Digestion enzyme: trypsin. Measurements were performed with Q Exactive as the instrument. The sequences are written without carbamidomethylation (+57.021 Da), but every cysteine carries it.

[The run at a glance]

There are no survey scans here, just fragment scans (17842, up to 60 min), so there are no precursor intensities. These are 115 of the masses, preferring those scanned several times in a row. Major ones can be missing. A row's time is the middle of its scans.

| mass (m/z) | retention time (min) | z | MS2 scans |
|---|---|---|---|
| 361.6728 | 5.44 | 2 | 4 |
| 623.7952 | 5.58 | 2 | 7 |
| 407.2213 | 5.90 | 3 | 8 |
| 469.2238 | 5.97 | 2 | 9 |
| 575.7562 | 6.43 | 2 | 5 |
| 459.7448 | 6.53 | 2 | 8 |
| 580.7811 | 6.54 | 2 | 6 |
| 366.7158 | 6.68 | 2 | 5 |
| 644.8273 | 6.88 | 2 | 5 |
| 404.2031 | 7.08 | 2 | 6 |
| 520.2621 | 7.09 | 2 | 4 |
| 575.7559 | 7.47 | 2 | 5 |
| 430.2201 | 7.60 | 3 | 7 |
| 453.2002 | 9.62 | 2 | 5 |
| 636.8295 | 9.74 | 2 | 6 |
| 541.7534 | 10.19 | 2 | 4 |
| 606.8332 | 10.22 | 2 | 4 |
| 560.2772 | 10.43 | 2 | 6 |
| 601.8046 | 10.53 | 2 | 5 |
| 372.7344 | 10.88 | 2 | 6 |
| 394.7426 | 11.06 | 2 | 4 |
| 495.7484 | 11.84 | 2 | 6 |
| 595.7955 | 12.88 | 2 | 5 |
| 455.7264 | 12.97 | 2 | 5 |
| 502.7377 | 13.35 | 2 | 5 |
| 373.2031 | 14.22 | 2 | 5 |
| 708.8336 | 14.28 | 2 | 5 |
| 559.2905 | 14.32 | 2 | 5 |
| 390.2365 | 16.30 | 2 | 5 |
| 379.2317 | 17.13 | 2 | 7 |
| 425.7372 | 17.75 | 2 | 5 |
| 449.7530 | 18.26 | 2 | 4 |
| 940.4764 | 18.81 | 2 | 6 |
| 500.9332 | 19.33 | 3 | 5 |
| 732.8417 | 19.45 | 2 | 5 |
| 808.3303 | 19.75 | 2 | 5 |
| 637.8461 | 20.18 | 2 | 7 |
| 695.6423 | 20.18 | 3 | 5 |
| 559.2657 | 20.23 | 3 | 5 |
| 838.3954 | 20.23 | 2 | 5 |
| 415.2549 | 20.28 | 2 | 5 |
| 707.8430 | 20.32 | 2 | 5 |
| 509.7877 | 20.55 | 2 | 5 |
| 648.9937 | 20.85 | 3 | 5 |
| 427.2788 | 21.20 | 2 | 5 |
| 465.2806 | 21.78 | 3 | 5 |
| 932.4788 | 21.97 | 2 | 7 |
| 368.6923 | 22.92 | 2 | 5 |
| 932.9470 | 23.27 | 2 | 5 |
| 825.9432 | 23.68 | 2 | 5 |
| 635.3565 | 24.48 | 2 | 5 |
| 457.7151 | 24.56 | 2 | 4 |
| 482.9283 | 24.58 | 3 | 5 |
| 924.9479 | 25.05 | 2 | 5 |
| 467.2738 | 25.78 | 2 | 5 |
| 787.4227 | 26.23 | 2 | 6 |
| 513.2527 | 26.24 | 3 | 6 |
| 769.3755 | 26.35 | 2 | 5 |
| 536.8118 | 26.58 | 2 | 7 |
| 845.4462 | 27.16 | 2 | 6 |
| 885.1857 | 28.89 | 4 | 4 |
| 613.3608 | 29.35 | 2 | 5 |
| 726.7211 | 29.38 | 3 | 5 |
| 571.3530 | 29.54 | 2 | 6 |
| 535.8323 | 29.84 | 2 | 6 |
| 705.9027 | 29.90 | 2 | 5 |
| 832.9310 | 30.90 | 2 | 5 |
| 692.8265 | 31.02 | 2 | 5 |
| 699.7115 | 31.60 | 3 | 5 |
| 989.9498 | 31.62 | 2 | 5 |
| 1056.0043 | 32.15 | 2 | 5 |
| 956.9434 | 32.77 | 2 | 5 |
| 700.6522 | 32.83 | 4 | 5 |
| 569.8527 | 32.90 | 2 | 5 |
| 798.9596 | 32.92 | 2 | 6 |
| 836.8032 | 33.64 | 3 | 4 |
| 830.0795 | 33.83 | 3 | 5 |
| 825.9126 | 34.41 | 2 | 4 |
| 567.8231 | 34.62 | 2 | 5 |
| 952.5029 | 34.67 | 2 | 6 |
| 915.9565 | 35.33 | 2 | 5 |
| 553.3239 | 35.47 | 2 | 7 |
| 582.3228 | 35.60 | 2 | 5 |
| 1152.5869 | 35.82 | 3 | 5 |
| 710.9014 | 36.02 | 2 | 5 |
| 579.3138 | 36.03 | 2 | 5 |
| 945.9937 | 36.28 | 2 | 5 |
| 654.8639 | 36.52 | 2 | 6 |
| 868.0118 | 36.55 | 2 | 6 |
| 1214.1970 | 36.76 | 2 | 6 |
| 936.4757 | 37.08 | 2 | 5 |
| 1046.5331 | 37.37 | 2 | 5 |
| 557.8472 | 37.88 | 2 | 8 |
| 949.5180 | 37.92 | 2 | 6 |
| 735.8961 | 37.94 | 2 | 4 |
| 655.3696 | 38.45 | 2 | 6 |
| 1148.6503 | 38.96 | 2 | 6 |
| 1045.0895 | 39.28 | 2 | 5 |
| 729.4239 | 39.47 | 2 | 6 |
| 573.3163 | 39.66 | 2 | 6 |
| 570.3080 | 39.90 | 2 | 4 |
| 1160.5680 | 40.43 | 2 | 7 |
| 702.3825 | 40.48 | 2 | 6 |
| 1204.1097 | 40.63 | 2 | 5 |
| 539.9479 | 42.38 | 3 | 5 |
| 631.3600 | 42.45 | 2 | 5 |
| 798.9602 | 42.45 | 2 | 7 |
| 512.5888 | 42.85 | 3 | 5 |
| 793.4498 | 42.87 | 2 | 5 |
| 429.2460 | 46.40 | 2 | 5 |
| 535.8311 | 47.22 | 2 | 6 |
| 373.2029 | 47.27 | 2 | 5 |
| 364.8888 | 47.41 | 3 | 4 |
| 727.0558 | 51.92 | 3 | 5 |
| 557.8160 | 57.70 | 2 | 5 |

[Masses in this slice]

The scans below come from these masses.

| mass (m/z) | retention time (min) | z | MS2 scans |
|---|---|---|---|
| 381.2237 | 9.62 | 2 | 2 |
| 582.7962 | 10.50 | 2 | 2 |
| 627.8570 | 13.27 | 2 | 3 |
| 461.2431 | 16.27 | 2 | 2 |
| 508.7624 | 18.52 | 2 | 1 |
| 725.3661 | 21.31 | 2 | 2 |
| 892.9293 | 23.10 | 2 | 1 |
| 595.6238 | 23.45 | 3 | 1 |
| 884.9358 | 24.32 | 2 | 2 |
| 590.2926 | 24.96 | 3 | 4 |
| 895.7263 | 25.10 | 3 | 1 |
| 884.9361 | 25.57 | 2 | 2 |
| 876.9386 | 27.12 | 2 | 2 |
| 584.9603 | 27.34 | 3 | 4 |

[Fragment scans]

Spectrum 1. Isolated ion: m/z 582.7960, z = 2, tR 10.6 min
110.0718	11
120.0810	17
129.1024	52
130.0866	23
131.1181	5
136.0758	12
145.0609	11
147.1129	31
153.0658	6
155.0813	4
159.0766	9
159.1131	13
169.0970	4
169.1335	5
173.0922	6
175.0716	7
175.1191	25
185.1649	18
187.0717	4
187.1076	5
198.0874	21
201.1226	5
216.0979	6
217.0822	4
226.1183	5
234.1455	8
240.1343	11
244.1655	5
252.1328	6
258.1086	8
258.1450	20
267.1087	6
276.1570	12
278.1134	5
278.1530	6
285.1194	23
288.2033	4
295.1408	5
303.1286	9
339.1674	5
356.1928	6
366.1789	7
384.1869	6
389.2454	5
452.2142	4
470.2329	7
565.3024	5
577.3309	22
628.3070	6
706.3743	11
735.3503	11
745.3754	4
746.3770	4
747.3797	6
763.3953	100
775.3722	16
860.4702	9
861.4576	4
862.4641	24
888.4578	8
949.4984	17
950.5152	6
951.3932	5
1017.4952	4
Match: SAGSVGKSAGSEK (99%)
Fragment assignments: 129.1024 = y_1-18 | 130.0866 = y_1-17 | 145.0609 = int(GS) | 147.1129 = y_1 | 159.0766 = b_2 | 159.1131 = int(SV-28) | 169.0970 = int(SV-18) | 187.1076 = int(SV) | 198.0874 = b_3-18 | 216.0979 = b_3 | 217.0822 = int(SE) | 258.1450 = y_2-18 | 276.1570 = y_2 | 285.1194 = b_4-18 | 303.1286 = b_4 | 384.1869 = b_5-18 | 706.3743 = y_7 | 763.3953 = y_8 | 862.4641 = y_9 | 949.4984 = y_10

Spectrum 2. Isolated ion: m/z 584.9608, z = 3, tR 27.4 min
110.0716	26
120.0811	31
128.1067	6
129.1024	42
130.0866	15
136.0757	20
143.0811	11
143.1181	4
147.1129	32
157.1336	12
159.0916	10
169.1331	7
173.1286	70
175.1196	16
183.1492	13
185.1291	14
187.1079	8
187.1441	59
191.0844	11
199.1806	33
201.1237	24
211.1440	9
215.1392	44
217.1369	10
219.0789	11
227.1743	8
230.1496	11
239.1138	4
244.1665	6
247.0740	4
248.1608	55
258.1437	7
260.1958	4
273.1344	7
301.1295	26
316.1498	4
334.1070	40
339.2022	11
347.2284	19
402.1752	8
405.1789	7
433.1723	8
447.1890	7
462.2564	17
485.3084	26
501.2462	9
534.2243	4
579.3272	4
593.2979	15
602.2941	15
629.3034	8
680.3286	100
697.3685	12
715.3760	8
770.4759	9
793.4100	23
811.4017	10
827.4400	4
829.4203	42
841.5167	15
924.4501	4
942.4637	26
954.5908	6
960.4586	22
Match: SIYHTLNMLSMDVTK (99%)
Fragment assignments: 110.0716 = immonium H | 129.1024 = y_1-18 | 130.0866 = y_1-17 | 136.0757 = immonium Y | 147.1129 = y_1 | 173.1286 = a_2 | 187.1441 = int(TL-28) | 191.0844 = int(SM-28) | 201.1237 = b_2 | 215.1392 = int(TL) | 219.0789 = int(SM) | 230.1496 = y_2-18 | 239.1138 = int(HT) | 247.0740 = int(MD) | 248.1608 = y_2 | 273.1344 = int(YH-28) | 301.1295 = int(YH) | 316.1498 = int(DVT) | 334.1070 = int(SMD) | 347.2284 = y_3 | 402.1752 = int(YHT) | 433.1723 = int(SMDV) | 447.1890 = int(LSMD) | 462.2564 = y_4 | 501.2462 = b_4 | 593.2979 = y_5 | 602.2941 = b_5 | 680.3286 = y_6 | 697.3685 = b_6-18 | 715.3760 = b_6 | 793.4100 = y_7 | 829.4203 = b_7 | 924.4501 = y_8 | 960.4586 = b_8

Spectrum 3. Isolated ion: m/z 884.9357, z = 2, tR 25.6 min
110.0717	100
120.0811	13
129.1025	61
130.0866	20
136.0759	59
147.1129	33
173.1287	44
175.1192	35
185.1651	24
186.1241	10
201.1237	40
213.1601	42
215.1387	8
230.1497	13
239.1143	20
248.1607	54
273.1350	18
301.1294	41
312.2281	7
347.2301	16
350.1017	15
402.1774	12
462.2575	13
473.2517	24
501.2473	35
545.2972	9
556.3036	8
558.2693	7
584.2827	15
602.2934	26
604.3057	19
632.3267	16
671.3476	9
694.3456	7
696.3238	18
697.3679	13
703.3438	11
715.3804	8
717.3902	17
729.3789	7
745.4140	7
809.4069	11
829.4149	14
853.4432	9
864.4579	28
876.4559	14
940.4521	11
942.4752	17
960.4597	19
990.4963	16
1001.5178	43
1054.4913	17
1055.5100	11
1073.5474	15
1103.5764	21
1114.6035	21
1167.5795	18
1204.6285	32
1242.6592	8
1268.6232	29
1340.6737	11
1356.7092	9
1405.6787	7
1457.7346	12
Relative to scan 2, this peptide measures about 16.00 Da heavier. Shared peaks include scan 2's b_5, b_6, b_7, b_8, y_1, y_2, y_3 and y_4. Shifted by that mass: scan 2's y_6 to 696.3238, y_7 to 809.4069, y_8 to 940.4521.
Match: SIYHTLNMLSM[Oxidation]DVTK (99%)
Fragment assignments: 110.0717 = immonium H | 129.1025 = y_1-18 | 130.0866 = y_1-17 | 136.0759 = immonium Y | 147.1129 = y_1 | 173.1287 = a_2 | 201.1237 = b_2 | 215.1387 = int(TL) | 230.1497 = y_2-18 | 239.1143 = int(HT) | 248.1607 = y_2 | 273.1350 = int(YH-28) | 301.1294 = int(YH) | 347.2301 = y_3 | 350.1017 = int(SM[Oxidation]D) | 402.1774 = int(YHT) | 462.2575 = y_4 | 473.2517 = a_4 | 501.2473 = b_4 | 545.2972 = y_5-64 | 602.2934 = b_5 | 632.3267 = y_6-64 | 671.3476 = y_12-64^2 | 694.3456 = y_12-18^2 | 696.3238 = y_6 | 697.3679 = b_6-18 | 703.3438 = y_12^2 | 715.3804 = b_6 | 745.4140 = y_7-64 | 809.4069 = y_7 | 829.4149 = b_7 | 876.4559 = y_8-64 | 940.4521 = y_8 | 960.4597 = b_8 | 990.4963 = y_9-64 | 1054.4913 = y_9 | 1073.5474 = b_9 | 1103.5764 = y_10-64 | 1167.5795 = y_10 | 1204.6285 = y_11-64 | 1268.6232 = y_11 | 1405.6787 = y_12

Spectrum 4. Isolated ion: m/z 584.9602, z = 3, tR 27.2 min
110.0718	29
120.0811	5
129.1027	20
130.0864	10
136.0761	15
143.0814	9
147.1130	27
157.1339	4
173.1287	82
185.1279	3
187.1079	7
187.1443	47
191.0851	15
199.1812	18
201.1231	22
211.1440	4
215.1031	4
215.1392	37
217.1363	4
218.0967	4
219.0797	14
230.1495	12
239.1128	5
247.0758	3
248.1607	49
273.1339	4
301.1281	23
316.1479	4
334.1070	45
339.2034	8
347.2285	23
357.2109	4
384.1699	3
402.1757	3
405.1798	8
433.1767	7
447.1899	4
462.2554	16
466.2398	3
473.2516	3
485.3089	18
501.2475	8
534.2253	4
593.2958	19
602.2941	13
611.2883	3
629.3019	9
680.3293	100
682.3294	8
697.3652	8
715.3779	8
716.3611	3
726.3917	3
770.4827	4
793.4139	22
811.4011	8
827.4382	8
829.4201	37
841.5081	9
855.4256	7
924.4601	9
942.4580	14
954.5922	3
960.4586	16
Same precursor as scan 2 and at about the same time. Recurring here: scan 2's y_1, y_2, y_3, y_4, y_5, y_6, y_7 and y_8.
Match: SIYHTLNMLSMDVTK (99%)
Fragment assignments: 110.0718 = immonium H | 129.1027 = y_1-18 | 130.0864 = y_1-17 | 136.0761 = immonium Y | 147.1130 = y_1 | 173.1287 = a_2 | 187.1079 = int(DV-28) | 187.1443 = int(TL-28) | 191.0851 = int(SM-28) | 201.1231 = b_2 | 215.1031 = int(DV) | 215.1392 = int(TL) | 219.0797 = int(SM) | 230.1495 = y_2-18 | 239.1128 = int(HT) | 247.0758 = int(MD) | 248.1607 = y_2 | 273.1339 = int(YH-28) | 301.1281 = int(YH) | 316.1479 = int(DVT) | 334.1070 = int(SMD) | 347.2285 = y_3 | 384.1699 = int(YHT-18) | 402.1757 = int(YHT) | 433.1767 = int(SMDV) | 447.1899 = int(LSMD) | 462.2554 = y_4 | 466.2398 = int(HTLN) | 473.2516 = a_4 | 501.2475 = b_4 | 593.2958 = y_5 | 602.2941 = b_5 | 680.3293 = y_6 | 697.3652 = b_6-18 | 715.3779 = b_6 | 793.4139 = y_7 | 829.4201 = b_7 | 924.4601 = y_8 | 942.4580 = b_8-18 | 960.4586 = b_8

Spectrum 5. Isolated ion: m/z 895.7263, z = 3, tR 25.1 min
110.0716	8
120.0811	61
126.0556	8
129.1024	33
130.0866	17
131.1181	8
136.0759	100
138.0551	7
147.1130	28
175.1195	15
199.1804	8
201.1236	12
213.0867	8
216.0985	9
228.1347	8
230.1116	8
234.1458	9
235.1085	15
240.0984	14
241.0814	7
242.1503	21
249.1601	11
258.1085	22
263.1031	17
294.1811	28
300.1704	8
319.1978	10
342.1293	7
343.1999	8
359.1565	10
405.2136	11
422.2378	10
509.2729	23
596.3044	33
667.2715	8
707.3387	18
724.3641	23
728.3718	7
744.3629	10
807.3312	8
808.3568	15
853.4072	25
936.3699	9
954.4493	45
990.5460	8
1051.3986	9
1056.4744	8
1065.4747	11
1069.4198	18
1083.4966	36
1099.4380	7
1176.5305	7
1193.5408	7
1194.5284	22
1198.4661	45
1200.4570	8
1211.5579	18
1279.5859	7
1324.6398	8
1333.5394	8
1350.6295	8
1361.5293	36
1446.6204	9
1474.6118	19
Match: no confident match

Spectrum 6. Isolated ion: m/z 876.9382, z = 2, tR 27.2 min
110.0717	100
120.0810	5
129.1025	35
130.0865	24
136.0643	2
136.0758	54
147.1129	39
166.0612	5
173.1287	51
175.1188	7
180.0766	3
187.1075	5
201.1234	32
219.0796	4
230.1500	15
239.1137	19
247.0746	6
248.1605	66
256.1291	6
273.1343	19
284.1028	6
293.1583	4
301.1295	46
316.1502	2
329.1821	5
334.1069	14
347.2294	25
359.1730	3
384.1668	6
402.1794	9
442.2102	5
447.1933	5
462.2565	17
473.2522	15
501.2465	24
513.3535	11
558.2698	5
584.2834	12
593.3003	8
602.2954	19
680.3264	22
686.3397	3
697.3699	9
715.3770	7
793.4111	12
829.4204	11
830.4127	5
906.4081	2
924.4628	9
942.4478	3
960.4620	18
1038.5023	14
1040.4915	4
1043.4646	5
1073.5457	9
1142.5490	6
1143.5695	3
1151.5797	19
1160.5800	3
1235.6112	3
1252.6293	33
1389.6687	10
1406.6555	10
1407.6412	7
Same neutral mass as scan 2, in a different charge state and at about the same time. The peaks in common include that scan's y_1, y_2, y_3, y_4, y_5, y_6, y_7 and y_8.
Match: SIYHTLNMLSMDVTK (99%)
Fragment assignments: 110.0717 = immonium H | 129.1025 = y_1-18 | 130.0865 = y_1-17 | 136.0758 = immonium Y | 147.1129 = y_1 | 173.1287 = a_2 | 201.1234 = b_2 | 219.0796 = int(SM) | 230.1500 = y_2-18 | 239.1137 = int(HT) | 247.0746 = int(MD) | 248.1605 = y_2 | 273.1343 = int(YH-28) | 301.1295 = int(YH) | 316.1502 = int(DVT) | 329.1821 = int(TLN) | 334.1069 = int(SMD) | 347.2294 = y_3 | 359.1730 = int(LNM) | 384.1668 = int(YHT-18) | 402.1794 = int(YHT) | 447.1933 = int(LSMD) | 462.2565 = y_4 | 473.2522 = a_4 | 501.2465 = b_4 | 584.2834 = b_5-18 | 593.3003 = y_5 | 602.2954 = b_5 | 680.3264 = y_6 | 686.3397 = y_12-18^2 | 697.3699 = b_6-18 | 715.3770 = b_6 | 793.4111 = y_7 | 829.4204 = b_7 | 924.4628 = y_8 | 942.4478 = b_8-18 | 960.4620 = b_8 | 1038.5023 = y_9 | 1073.5457 = b_9 | 1151.5797 = y_10 | 1160.5800 = b_10 | 1235.6112 = y_11-17 | 1252.6293 = y_11 | 1406.6555 = b_12

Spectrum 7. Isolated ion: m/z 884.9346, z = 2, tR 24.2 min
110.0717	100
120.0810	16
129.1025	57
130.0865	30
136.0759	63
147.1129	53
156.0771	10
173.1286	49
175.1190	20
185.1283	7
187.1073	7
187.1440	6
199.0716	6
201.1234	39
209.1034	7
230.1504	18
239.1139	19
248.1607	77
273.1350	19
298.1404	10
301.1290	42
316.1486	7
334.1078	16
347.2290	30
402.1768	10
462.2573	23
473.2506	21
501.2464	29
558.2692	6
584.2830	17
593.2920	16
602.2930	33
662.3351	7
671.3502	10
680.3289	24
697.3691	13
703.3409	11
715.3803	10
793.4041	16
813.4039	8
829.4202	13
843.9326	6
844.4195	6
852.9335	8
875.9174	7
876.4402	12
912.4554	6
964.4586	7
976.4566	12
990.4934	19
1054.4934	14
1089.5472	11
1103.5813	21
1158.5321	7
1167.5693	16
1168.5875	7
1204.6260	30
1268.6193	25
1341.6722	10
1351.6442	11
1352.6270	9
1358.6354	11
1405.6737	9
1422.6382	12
The same precursor as scan 3. A modification may sit on another residue here, which would move the fragments between the two sites. Recurring here: that scan's y_2, y_3, y_4, y_9, y_10, y_11, y_12 and y_12^2.
Match: SIYHTLNM[Oxidation]LSMDVTK (99%)
Fragment assignments: 110.0717 = immonium H | 129.1025 = y_1-18 | 130.0865 = y_1-17 | 136.0759 = immonium Y | 147.1129 = y_1 | 173.1286 = a_2 | 201.1234 = b_2 | 230.1504 = y_2-18 | 239.1139 = int(HT) | 248.1607 = y_2 | 273.1350 = int(YH-28) | 298.1404 = int(DVT-18) | 301.1290 = int(YH) | 316.1486 = int(DVT) | 334.1078 = int(SMD) | 347.2290 = y_3 | 402.1768 = int(YHT) | 462.2573 = y_4 | 473.2506 = a_4 | 501.2464 = b_4 | 584.2830 = y_10^2 | 593.2920 = y_5 | 602.2930 = b_5 | 671.3502 = y_12-64^2 | 680.3289 = y_6 | 697.3691 = b_6-18 | 703.3409 = y_12^2 | 715.3803 = b_6 | 793.4041 = y_7 | 829.4202 = b_7 | 852.9335 = parent-64^2 | 875.9174 = parent-18^2 | 912.4554 = b_8-64 | 976.4566 = b_8 | 990.4934 = y_9-64 | 1054.4934 = y_9 | 1089.5472 = b_9 | 1103.5813 = y_10-64 | 1167.5693 = y_10 | 1204.6260 = y_11-64 | 1268.6193 = y_11 | 1358.6354 = b_12-64 | 1405.6737 = y_12 | 1422.6382 = b_12

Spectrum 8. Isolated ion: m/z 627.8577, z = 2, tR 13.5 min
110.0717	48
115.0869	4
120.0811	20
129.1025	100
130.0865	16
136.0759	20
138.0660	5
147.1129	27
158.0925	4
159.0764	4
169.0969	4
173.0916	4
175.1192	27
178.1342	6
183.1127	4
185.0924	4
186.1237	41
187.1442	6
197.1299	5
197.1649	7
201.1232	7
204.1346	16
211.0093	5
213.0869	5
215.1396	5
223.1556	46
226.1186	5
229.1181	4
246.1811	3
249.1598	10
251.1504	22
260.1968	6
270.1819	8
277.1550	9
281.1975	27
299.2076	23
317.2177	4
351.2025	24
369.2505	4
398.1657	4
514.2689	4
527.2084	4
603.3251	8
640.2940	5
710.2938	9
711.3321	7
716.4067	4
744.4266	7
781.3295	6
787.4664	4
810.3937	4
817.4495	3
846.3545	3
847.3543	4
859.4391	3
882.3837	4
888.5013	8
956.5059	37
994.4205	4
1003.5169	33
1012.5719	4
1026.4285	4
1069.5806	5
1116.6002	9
Match: GKLPDGQEIAVK (99%)
Fragment assignments: 129.1025 = y_1-18 | 130.0865 = y_1-17 | 147.1129 = y_1 | 169.0969 = b_2-17 | 186.1237 = b_2 | 246.1811 = y_2 | 281.1975 = b_3-18 | 299.2076 = b_3 | 317.2177 = y_3 | 398.1657 = int(PDGQ) | 527.2084 = int(PDGQE) | 640.2940 = int(PDGQEI) | 744.4266 = y_7 | 956.5059 = y_9 | 1069.5806 = y_10

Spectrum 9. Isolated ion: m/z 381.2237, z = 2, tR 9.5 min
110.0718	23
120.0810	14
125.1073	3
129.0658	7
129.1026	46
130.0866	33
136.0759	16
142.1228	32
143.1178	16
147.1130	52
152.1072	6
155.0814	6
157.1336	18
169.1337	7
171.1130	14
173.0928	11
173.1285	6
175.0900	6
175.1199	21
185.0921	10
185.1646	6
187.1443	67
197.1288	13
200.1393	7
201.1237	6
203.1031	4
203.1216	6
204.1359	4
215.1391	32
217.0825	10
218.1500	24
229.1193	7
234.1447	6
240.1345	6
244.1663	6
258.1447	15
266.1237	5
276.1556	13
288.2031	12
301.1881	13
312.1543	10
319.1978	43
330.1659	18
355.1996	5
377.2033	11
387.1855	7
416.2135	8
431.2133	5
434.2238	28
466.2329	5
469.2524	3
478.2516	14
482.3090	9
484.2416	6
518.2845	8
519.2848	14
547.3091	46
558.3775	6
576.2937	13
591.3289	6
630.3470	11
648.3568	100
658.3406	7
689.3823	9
Match: ITLDTAK (98%)
Fragment assignments: 129.1026 = y_1-18 | 130.0866 = y_1-17 | 147.1130 = y_1 | 155.0814 = int(TA-18) | 173.0928 = int(TA) | 187.1443 = a_2 | 197.1288 = b_2-18 | 200.1393 = y_2-18 | 201.1237 = y_2-17 | 215.1391 = b_2 | 217.0825 = int(DT) | 218.1500 = y_2 | 229.1193 = int(LD) | 301.1881 = y_3-18 | 312.1543 = int(TLD-18) | 319.1978 = y_3 | 330.1659 = int(TLD) | 416.2135 = y_4-18 | 431.2133 = int(TLDT) | 434.2238 = y_4 | 547.3091 = y_5 | 630.3470 = y_6-18 | 648.3568 = y_6

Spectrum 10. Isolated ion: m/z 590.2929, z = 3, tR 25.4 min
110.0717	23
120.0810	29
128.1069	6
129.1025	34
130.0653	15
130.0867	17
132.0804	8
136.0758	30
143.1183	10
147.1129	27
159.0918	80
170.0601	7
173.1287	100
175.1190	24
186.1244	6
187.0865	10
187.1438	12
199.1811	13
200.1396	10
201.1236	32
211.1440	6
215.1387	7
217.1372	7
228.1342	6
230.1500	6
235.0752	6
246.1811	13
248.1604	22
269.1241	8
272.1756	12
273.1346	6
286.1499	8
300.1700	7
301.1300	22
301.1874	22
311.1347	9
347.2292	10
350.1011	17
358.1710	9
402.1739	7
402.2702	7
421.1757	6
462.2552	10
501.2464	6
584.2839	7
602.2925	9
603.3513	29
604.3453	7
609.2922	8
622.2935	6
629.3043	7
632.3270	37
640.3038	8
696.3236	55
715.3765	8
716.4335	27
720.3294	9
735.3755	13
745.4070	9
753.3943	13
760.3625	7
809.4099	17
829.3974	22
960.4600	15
The same neutral mass as scan 3, at another charge and at about the same time. Shared peaks include scan 3's b_6, b_8, y_1, y_2, y_3, y_4, y_6 and y_7.
Match: SIYHTLNMLSM[Oxidation]DVTK (99%)
Fragment assignments: 110.0717 = immonium H | 129.1025 = y_1-18 | 130.0867 = y_1-17 | 136.0758 = immonium Y | 147.1129 = y_1 | 173.1287 = a_2 | 201.1236 = b_2 | 230.1500 = y_2-18 | 248.1604 = y_2 | 347.2292 = y_3 | 350.1011 = int(SM[Oxidation]D) | 462.2552 = y_4 | 501.2464 = b_4 | 602.2925 = b_5 | 609.2922 = y_5 | 632.3270 = y_6-64 | 696.3236 = y_6 | 715.3765 = b_6 | 745.4070 = y_7-64 | 809.4099 = y_7 | 960.4600 = b_8

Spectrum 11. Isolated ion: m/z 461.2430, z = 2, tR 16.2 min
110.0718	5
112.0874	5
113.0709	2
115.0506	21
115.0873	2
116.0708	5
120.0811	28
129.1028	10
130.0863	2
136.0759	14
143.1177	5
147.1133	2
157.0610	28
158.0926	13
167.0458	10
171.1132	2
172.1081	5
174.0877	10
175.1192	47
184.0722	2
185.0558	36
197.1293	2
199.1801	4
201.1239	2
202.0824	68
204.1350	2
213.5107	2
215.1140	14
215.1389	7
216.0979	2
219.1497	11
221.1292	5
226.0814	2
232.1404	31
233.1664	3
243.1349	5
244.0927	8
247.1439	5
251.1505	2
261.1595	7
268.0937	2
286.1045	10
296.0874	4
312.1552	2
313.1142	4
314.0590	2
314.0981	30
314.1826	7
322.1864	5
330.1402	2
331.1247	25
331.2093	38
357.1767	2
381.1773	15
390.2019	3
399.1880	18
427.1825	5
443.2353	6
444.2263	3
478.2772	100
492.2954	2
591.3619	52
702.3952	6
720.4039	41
Match: SNELFVGR (99%)
Fragment assignments: 112.0874 = immonium R-17 | 120.0811 = immonium F | 158.0926 = y_1-17 | 174.0877 = a_2 | 175.1192 = y_1 | 184.0722 = b_2-18 | 185.0558 = b_2-17 | 202.0824 = b_2 | 215.1140 = y_2-17 | 215.1389 = int(EL-28) | 216.0979 = int(NE-28) | 219.1497 = int(FV-28) | 226.0814 = int(NE-18) | 232.1404 = y_2 | 233.1664 = int(LF-28) | 243.1349 = int(EL) | 244.0927 = int(NE) | 247.1439 = int(FV) | 261.1595 = int(LF) | 313.1142 = b_3-18 | 314.0981 = b_3-17 | 314.1826 = y_3-17 | 331.1247 = b_3 | 331.2093 = y_3 | 357.1767 = int(NEL) | 390.2019 = int(ELF) | 427.1825 = b_4-17 | 478.2772 = y_4 | 591.3619 = y_5 | 702.3952 = y_6-18 | 720.4039 = y_6

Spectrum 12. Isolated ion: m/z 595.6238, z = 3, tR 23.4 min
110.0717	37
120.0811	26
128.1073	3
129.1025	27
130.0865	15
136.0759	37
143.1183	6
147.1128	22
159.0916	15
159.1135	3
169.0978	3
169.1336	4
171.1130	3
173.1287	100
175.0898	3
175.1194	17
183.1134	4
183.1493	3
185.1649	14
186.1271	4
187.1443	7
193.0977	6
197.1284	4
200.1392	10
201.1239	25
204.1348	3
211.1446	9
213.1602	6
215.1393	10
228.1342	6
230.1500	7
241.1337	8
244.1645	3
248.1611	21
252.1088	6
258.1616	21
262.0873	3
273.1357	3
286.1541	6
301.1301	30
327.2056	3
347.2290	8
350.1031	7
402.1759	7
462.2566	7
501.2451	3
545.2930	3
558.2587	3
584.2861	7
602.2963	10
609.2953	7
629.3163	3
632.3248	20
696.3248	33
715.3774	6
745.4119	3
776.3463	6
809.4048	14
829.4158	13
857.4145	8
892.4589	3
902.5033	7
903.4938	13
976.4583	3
Against scan 10, the neutral mass is about 15.99 Da heavier. The peaks in common include scan 10's b_6, y_1, y_2, y_3, y_4, y_5, y_6 and y_7. Moved by the same mass: scan 10's b_8 to 976.4583.
Match: SIYHTLNM[Oxidation]LSM[Oxidation]DVTK (99%)
Fragment assignments: 110.0717 = immonium H | 129.1025 = y_1-18 | 130.0865 = y_1-17 | 136.0759 = immonium Y | 147.1128 = y_1 | 173.1287 = a_2 | 183.1134 = b_2-18 | 187.1443 = int(TL-28) | 197.1284 = int(TL-18) | 200.1392 = int(LN-28) | 201.1239 = b_2 | 215.1393 = int(TL) | 228.1342 = int(LN) | 230.1500 = y_2-18 | 248.1611 = y_2 | 262.0873 = int(NM[Oxidation]) | 273.1357 = int(YH-28) | 301.1301 = int(YH) | 347.2290 = y_3 | 350.1031 = int(SM[Oxidation]D) | 402.1759 = int(YHT) | 462.2566 = y_4 | 501.2451 = b_4 | 545.2930 = y_5-64 | 584.2861 = b_5-18 | 602.2963 = b_5 | 609.2953 = y_5 | 632.3248 = y_6-64 | 696.3248 = y_6 | 715.3774 = b_6 | 745.4119 = y_7-64 | 809.4048 = y_7 | 829.4158 = b_7 | 976.4583 = b_8

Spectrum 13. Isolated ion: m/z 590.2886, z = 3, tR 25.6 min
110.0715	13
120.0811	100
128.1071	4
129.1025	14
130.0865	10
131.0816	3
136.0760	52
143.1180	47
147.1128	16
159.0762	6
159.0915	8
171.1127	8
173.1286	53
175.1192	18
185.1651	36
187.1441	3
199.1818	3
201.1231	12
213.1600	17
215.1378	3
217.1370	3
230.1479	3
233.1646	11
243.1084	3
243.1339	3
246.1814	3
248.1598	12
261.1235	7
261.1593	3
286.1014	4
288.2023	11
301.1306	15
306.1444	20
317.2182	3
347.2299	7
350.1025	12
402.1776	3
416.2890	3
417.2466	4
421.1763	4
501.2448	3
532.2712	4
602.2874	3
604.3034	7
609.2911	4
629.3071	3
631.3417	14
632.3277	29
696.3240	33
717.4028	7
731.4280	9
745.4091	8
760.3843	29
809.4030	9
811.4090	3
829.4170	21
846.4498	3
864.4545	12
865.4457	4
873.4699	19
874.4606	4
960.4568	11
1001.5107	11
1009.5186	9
Same neutral mass as scan 7, at another charge. A modification may sit on another residue here, which would move the fragments between the two sites. Shared peaks include scan 7's b_2, b_4, b_5, b_7, y_1, y_2 and y_3.
Match: SIYHTLNMLSM[Oxidation]DVTK (90%)
Fragment assignments: 110.0715 = immonium H | 129.1025 = y_1-18 | 130.0865 = y_1-17 | 136.0760 = immonium Y | 147.1128 = y_1 | 173.1286 = a_2 | 201.1231 = b_2 | 230.1479 = y_2-18 | 248.1598 = y_2 | 347.2299 = y_3 | 350.1025 = int(SM[Oxidation]D) | 402.1776 = int(YHT) | 501.2448 = b_4 | 602.2874 = b_5 | 609.2911 = y_5 | 632.3277 = y_6-64 | 696.3240 = y_6 | 745.4091 = y_7-64 | 809.4030 = y_7 | 811.4090 = b_7-18 | 829.4170 = b_7 | 960.4568 = b_8

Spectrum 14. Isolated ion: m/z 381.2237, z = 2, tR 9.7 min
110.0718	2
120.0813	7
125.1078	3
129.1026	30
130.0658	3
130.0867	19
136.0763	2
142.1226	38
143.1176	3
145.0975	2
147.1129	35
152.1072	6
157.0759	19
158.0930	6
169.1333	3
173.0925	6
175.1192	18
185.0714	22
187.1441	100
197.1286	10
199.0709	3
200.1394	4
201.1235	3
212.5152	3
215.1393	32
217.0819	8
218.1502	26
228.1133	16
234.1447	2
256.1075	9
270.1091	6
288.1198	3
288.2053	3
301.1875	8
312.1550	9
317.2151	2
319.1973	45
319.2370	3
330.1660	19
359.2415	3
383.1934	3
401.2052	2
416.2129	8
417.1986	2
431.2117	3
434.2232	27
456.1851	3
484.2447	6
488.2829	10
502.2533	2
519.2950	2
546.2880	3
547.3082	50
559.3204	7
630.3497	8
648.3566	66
The same precursor as scan 9 and at about the same time. Shared peaks include that scan's b_2, y_1, y_2, y_3, y_4, y_5 and y_6.
Match: ITLDTAK (98%)
Fragment assignments: 129.1026 = y_1-18 | 130.0867 = y_1-17 | 145.0975 = int(TA-28) | 147.1129 = y_1 | 173.0925 = int(TA) | 187.1441 = a_2 | 197.1286 = b_2-18 | 199.0709 = int(DT-18) | 200.1394 = y_2-18 | 201.1235 = y_2-17 | 215.1393 = b_2 | 217.0819 = int(DT) | 218.1502 = y_2 | 270.1091 = int(DTA-18) | 288.1198 = int(DTA) | 301.1875 = y_3-18 | 312.1550 = int(TLD-18) | 319.1973 = y_3 | 330.1660 = int(TLD) | 401.2052 = int(LDTA) | 416.2129 = y_4-18 | 417.1986 = y_4-17 | 431.2117 = int(TLDT) | 434.2232 = y_4 | 547.3082 = y_5 | 630.3497 = y_6-18 | 648.3566 = y_6

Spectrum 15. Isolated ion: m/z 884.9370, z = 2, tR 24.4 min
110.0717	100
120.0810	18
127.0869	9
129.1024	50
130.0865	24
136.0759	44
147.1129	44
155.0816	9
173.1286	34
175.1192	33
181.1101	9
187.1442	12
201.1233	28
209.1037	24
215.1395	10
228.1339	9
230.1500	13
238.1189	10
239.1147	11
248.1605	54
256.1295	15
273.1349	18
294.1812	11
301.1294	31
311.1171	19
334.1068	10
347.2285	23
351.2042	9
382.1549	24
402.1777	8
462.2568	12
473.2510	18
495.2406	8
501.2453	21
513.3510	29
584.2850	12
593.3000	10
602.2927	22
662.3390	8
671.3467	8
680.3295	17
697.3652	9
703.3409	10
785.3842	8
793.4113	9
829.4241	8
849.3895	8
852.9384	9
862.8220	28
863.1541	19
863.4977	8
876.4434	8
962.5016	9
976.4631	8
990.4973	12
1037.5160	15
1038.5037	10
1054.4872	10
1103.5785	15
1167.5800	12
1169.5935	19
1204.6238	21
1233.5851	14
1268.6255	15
The same neutral mass as scan 10, at another charge. A modification may sit on another residue here, which would move the fragments between the two sites. The peaks in common include that scan's b_2, b_4, b_5, y_1, y_2, y_3 and y_4.
Match: SIYHTLNM[Oxidation]LSMDVTK (99%)
Fragment assignments: 110.0717 = immonium H | 129.1024 = y_1-18 | 130.0865 = y_1-17 | 136.0759 = immonium Y | 147.1129 = y_1 | 173.1286 = a_2 | 187.1442 = int(TL-28) | 201.1233 = b_2 | 215.1395 = int(TL) | 228.1339 = int(LN) | 230.1500 = y_2-18 | 239.1147 = int(HT) | 248.1605 = y_2 | 273.1349 = int(YH-28) | 301.1294 = int(YH) | 334.1068 = int(SMD) | 347.2285 = y_3 | 402.1777 = int(YHT) | 462.2568 = y_4 | 473.2510 = a_4 | 501.2453 = b_4 | 584.2850 = y_10^2 | 593.3000 = y_5 | 602.2927 = b_5 | 671.3467 = y_12-64^2 | 680.3295 = y_6 | 697.3652 = b_6-18 | 703.3409 = y_12^2 | 793.4113 = y_7 | 829.4241 = b_7 | 852.9384 = parent-64^2 | 876.4434 = y_8-64 | 976.4631 = b_8 | 990.4973 = y_9-64 | 1054.4872 = y_9 | 1103.5785 = y_10-64 | 1167.5800 = y_10 | 1204.6238 = y_11-64 | 1268.6255 = y_11

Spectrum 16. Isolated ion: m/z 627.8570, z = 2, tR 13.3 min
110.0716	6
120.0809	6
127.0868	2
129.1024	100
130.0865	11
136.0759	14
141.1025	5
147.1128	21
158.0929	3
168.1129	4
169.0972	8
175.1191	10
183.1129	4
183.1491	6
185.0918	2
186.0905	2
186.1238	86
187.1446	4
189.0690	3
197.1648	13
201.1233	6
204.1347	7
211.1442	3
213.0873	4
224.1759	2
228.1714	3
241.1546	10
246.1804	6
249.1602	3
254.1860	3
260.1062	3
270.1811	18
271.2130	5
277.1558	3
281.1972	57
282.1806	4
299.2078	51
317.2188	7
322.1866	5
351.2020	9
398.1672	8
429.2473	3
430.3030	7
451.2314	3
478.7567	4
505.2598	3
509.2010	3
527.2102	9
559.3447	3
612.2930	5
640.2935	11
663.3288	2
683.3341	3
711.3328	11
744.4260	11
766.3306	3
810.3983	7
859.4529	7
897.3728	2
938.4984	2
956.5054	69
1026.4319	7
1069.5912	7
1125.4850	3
Same precursor as scan 8 and at about the same time. Recurring here: scan 8's b_2, b_3, y_1, y_2, y_3, y_7, y_9 and y_10.
Match: GKLPDGQEIAVK (99%)
Fragment assignments: 129.1024 = y_1-18 | 130.0865 = y_1-17 | 147.1128 = y_1 | 168.1129 = b_2-18 | 169.0972 = b_2-17 | 183.1491 = int(LP-28) | 185.0918 = int(PD-28) | 186.1238 = b_2 | 211.1442 = int(LP) | 213.0873 = int(PD) | 228.1714 = y_2-18 | 246.1804 = y_2 | 271.2130 = a_3 | 281.1972 = b_3-18 | 282.1806 = b_3-17 | 299.2078 = b_3 | 317.2188 = y_3 | 398.1672 = int(PDGQ) | 430.3030 = y_4 | 478.7567 = y_9^2 | 527.2102 = int(PDGQE) | 559.3447 = y_5 | 640.2935 = int(PDGQEI) | 744.4260 = y_7 | 859.4529 = y_8 | 938.4984 = b_9 | 956.5054 = y_9 | 1069.5912 = y_10

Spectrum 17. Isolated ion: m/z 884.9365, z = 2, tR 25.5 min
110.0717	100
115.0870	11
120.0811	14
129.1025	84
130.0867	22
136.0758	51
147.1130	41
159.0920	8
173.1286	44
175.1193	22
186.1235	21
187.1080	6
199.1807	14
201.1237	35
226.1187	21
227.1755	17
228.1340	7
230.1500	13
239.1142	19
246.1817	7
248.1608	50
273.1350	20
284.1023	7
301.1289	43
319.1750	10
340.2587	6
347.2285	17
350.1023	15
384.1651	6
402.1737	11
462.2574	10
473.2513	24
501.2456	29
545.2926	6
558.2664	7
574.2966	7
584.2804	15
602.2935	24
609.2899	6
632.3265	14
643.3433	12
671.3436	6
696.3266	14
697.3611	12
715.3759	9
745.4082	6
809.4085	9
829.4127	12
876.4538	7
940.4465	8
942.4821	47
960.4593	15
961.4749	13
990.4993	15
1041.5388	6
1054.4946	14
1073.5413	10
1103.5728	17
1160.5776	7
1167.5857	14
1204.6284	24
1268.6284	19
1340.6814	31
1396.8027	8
Same precursor as scan 15. A modification may sit on another residue here, which would move the fragments between the two sites. Shared peaks include scan 15's b_7, y_1, y_2, y_3, y_4, y_9, y_10 and y_11.
Match: SIYHTLNMLSM[Oxidation]DVTK (99%)
Fragment assignments: 110.0717 = immonium H | 129.1025 = y_1-18 | 130.0867 = y_1-17 | 136.0758 = immonium Y | 147.1130 = y_1 | 173.1286 = a_2 | 201.1237 = b_2 | 228.1340 = int(LN) | 230.1500 = y_2-18 | 239.1142 = int(HT) | 248.1608 = y_2 | 273.1350 = int(YH-28) | 301.1289 = int(YH) | 347.2285 = y_3 | 350.1023 = int(SM[Oxidation]D) | 462.2574 = y_4 | 473.2513 = a_4 | 501.2456 = b_4 | 545.2926 = y_5-64 | 574.2966 = a_5 | 602.2935 = b_5 | 609.2899 = y_5 | 632.3265 = y_6-64 | 696.3266 = y_6 | 697.3611 = b_6-18 | 715.3759 = b_6 | 745.4082 = y_7-64 | 809.4085 = y_7 | 829.4127 = b_7 | 876.4538 = y_8-64 | 940.4465 = y_8 | 960.4593 = b_8 | 990.4993 = y_9-64 | 1054.4946 = y_9 | 1073.5413 = b_9 | 1103.5728 = y_10-64 | 1160.5776 = b_10 | 1167.5857 = y_10 | 1204.6284 = y_11-64 | 1268.6284 = y_11

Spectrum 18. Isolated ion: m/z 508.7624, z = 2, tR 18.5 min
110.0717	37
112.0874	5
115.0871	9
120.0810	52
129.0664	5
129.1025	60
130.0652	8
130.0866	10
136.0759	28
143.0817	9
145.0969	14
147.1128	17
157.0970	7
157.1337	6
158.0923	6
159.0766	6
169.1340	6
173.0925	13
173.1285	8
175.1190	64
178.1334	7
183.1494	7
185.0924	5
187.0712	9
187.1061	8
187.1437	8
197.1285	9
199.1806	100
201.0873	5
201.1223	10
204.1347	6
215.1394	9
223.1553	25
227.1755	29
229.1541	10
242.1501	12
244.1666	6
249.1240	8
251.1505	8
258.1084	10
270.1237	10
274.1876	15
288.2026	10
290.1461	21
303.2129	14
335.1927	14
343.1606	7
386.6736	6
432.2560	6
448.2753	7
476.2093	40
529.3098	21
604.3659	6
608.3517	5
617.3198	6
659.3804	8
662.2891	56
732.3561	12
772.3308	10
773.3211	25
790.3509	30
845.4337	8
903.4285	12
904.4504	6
Match: ILQWGEDR (99%)
Fragment assignments: 112.0874 = immonium R-17 | 158.0923 = y_1-17 | 175.1190 = y_1 | 199.1806 = a_2 | 227.1755 = b_2 | 290.1461 = y_2 | 386.6736 = y_6-18^2 | 476.2093 = y_4 | 662.2891 = y_5 | 772.3308 = y_6-18 | 773.3211 = y_6-17 | 790.3509 = y_6 | 903.4285 = y_7

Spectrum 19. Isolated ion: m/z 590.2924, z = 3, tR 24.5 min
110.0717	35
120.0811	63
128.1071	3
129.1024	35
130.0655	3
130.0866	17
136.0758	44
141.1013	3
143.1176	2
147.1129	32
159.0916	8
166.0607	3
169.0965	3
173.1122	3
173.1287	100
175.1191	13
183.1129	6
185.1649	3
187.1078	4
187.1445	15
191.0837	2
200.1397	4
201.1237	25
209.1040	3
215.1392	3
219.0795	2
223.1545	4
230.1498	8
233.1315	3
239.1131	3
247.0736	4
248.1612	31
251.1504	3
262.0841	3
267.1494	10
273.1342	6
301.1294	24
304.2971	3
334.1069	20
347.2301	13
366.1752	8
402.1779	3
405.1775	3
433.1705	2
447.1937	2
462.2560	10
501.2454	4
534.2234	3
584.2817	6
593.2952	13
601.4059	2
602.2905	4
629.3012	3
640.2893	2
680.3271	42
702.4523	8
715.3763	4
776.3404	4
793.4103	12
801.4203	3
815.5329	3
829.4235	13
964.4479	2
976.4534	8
Same neutral mass as scan 7, at another charge and at about the same time. Recurring here: that scan's b_8, y_1, y_2, y_3, y_4, y_5, y_6 and y_7.
Match: SIYHTLNM[Oxidation]LSMDVTK (99%)
Fragment assignments: 110.0717 = immonium H | 129.1024 = y_1-18 | 130.0866 = y_1-17 | 136.0758 = immonium Y | 147.1129 = y_1 | 173.1287 = a_2 | 183.1129 = b_2-18 | 187.1445 = int(TL-28) | 191.0837 = int(SM-28) | 201.1237 = b_2 | 215.1392 = int(TL) | 219.0795 = int(SM) | 230.1498 = y_2-18 | 239.1131 = int(HT) | 247.0736 = int(MD) | 248.1612 = y_2 | 262.0841 = int(NM[Oxidation]) | 273.1342 = int(YH-28) | 301.1294 = int(YH) | 334.1069 = int(SMD) | 347.2301 = y_3 | 402.1779 = int(YHT) | 447.1937 = int(LSMD) | 462.2560 = y_4 | 501.2454 = b_4 | 593.2952 = y_5 | 602.2905 = b_5 | 680.3271 = y_6 | 715.3763 = b_6 | 793.4103 = y_7 | 801.4203 = a_7 | 829.4235 = b_7 | 976.4534 = b_8

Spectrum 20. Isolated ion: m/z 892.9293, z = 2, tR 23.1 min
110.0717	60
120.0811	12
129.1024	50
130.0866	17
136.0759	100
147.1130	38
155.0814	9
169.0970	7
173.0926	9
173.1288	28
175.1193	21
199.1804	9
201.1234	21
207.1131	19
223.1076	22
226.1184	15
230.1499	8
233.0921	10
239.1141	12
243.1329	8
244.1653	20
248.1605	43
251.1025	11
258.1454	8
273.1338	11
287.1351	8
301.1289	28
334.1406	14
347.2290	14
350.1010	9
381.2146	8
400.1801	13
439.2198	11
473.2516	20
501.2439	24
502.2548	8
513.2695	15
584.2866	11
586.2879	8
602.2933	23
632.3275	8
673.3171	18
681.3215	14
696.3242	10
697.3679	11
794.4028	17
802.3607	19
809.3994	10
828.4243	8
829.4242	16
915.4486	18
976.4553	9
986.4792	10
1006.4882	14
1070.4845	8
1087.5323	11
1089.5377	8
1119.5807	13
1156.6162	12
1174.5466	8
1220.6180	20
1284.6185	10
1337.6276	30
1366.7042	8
Same neutral mass as scan 12, at another charge and at about the same time. Shared peaks include scan 12's b_5, b_7, b_8, y_1, y_2, y_3, y_6 and y_7.
Match: SIYHTLNM[Oxidation]LSM[Oxidation]DVTK (99%)
Fragment assignments: 110.0717 = immonium H | 129.1024 = y_1-18 | 130.0866 = y_1-17 | 136.0759 = immonium Y | 147.1130 = y_1 | 173.1288 = a_2 | 201.1234 = b_2 | 230.1499 = y_2-18 | 239.1141 = int(HT) | 248.1605 = y_2 | 273.1338 = int(YH-28) | 301.1289 = int(YH) | 347.2290 = y_3 | 350.1010 = int(SM[Oxidation]D) | 473.2516 = a_4 | 501.2439 = b_4 | 584.2866 = b_5-18 | 602.2933 = b_5 | 632.3275 = y_6-64 | 696.3242 = y_6 | 697.3679 = b_6-18 | 809.3994 = y_7 | 829.4242 = b_7 | 976.4553 = b_8 | 1006.4882 = y_9-64 | 1070.4845 = y_9 | 1089.5377 = b_9 | 1220.6180 = y_11-64 | 1284.6185 = y_11

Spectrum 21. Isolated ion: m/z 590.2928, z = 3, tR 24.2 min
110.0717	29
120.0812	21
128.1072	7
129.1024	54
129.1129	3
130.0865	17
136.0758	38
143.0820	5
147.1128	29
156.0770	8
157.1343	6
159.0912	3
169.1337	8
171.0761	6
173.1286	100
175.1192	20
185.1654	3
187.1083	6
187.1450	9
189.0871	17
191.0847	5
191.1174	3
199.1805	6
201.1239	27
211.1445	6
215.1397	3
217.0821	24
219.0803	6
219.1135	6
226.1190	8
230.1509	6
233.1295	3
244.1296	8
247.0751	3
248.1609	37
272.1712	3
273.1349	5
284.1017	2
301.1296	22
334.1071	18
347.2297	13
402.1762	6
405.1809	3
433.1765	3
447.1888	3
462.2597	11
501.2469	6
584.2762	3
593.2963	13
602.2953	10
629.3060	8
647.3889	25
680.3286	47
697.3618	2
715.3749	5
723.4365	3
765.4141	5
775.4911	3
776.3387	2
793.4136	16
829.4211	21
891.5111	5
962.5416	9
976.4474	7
Same neutral mass as scan 3, at another charge. A modification may sit on another residue here, which would move the fragments between the two sites. Recurring here: scan 3's b_4, b_5, b_6, b_7, y_1, y_2, y_3 and y_4.
Match: SIYHTLNM[Oxidation]LSMDVTK (99%)
Fragment assignments: 110.0717 = immonium H | 129.1024 = y_1-18 | 130.0865 = y_1-17 | 136.0758 = immonium Y | 147.1128 = y_1 | 173.1286 = a_2 | 187.1450 = int(TL-28) | 191.0847 = int(SM-28) | 201.1239 = b_2 | 215.1397 = int(TL) | 219.0803 = int(SM) | 230.1509 = y_2-18 | 247.0751 = int(MD) | 248.1609 = y_2 | 273.1349 = int(YH-28) | 301.1296 = int(YH) | 334.1071 = int(SMD) | 347.2297 = y_3 | 402.1762 = int(YHT) | 433.1765 = int(SMDV) | 447.1888 = int(LSMD) | 462.2597 = y_4 | 501.2469 = b_4 | 593.2963 = y_5 | 602.2953 = b_5 | 680.3286 = y_6 | 697.3618 = b_6-18 | 715.3749 = b_6 | 793.4136 = y_7 | 829.4211 = b_7

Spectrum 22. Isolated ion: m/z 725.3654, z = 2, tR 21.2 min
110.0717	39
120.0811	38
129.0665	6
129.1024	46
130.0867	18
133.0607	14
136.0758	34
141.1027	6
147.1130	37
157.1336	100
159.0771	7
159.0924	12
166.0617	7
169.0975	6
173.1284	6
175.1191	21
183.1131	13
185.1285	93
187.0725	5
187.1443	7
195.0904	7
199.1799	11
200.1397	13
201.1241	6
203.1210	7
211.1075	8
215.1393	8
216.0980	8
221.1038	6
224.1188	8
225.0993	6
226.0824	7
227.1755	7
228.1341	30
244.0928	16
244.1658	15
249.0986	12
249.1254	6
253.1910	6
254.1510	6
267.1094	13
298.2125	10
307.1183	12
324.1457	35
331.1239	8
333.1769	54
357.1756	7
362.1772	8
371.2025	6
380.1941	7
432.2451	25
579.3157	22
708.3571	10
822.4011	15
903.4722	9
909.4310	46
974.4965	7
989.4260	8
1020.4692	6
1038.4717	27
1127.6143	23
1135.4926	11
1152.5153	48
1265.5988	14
Match: ALLNETNDFVADK (99%)
Fragment assignments: 120.0811 = immonium F | 129.1024 = y_1-18 | 130.0867 = y_1-17 | 147.1130 = y_1 | 157.1336 = a_2 | 159.0771 = int(AD-28) | 185.1285 = b_2 | 187.0725 = int(AD) | 199.1799 = int(LL-28) | 200.1397 = int(LN-28) | 216.0980 = int(TN) | 226.0824 = int(NE-18) | 227.1755 = int(LL) | 228.1341 = int(LN) | 244.0928 = int(NE) | 298.2125 = b_3 | 331.1239 = int(TND) | 333.1769 = y_3 | 357.1756 = int(LNE) | 432.2451 = y_4 | 579.3157 = y_5 | 909.4310 = y_8 | 1020.4692 = y_9-18 | 1038.4717 = y_9 | 1135.4926 = y_10-17 | 1152.5153 = y_10 | 1265.5988 = y_11

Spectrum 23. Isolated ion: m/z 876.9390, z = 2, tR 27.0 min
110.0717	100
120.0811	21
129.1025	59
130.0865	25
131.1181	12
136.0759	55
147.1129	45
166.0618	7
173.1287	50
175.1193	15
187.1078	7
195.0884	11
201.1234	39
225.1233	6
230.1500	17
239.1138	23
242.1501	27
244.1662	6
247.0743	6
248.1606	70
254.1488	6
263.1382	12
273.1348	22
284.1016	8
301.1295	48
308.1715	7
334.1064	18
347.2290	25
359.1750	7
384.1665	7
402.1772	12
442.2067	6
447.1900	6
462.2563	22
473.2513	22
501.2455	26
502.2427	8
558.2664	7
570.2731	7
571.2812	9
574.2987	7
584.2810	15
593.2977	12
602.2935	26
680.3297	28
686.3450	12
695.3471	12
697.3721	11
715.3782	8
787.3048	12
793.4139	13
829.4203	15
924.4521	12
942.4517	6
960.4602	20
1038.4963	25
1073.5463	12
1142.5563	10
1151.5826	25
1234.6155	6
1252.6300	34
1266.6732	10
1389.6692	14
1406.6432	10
The same precursor as scan 6 and at about the same time. Shared peaks include scan 6's y_4, y_5, y_6, y_7, y_8, y_9, y_10 and y_11.
Match: SIYHTLNMLSMDVTK (99%)
Fragment assignments: 110.0717 = immonium H | 129.1025 = y_1-18 | 130.0865 = y_1-17 | 136.0759 = immonium Y | 147.1129 = y_1 | 173.1287 = a_2 | 201.1234 = b_2 | 230.1500 = y_2-18 | 239.1138 = int(HT) | 247.0743 = int(MD) | 248.1606 = y_2 | 273.1348 = int(YH-28) | 301.1295 = int(YH) | 334.1064 = int(SMD) | 347.2290 = y_3 | 359.1750 = int(LNM) | 384.1665 = int(YHT-18) | 402.1772 = int(YHT) | 447.1900 = int(LSMD) | 462.2563 = y_4 | 473.2513 = a_4 | 501.2455 = b_4 | 574.2987 = a_5 | 584.2810 = b_5-18 | 593.2977 = y_5 | 602.2935 = b_5 | 680.3297 = y_6 | 686.3450 = y_12-18^2 | 695.3471 = y_12^2 | 697.3721 = b_6-18 | 715.3782 = b_6 | 793.4139 = y_7 | 829.4203 = b_7 | 924.4521 = y_8 | 942.4517 = b_8-18 | 960.4602 = b_8 | 1038.4963 = y_9 | 1073.5463 = b_9 | 1142.5563 = b_10-18 | 1151.5826 = y_10 | 1234.6155 = y_11-18 | 1252.6300 = y_11 | 1406.6432 = b_12

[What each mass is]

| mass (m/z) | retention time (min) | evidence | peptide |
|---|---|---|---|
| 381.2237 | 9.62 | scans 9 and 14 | ITLDTAK |
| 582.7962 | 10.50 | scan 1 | SAGSVGKSAGSEK |
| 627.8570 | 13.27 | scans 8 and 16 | GKLPDGQEIAVK |
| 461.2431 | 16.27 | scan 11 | SNELFVGR |
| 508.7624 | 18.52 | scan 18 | ILQWGEDR |
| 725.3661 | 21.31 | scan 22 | ALLNETNDFVADK |
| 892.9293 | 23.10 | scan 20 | SIYHTLNM[Oxidation]LSM[Oxidation]DVTK |
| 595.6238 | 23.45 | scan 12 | SIYHTLNM[Oxidation]LSM[Oxidation]DVTK |
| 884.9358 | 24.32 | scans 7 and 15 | SIYHTLNM[Oxidation]LSMDVTK |
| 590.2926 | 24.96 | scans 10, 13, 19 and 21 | SIYHTLNM[Oxidation]LSMDVTK |
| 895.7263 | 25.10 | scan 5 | unlabelled |
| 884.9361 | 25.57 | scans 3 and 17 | SIYHTLNMLSM[Oxidation]DVTK |
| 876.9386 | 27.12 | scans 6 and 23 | SIYHTLNMLSMDVTK |
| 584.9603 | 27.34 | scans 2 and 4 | SIYHTLNMLSMDVTK |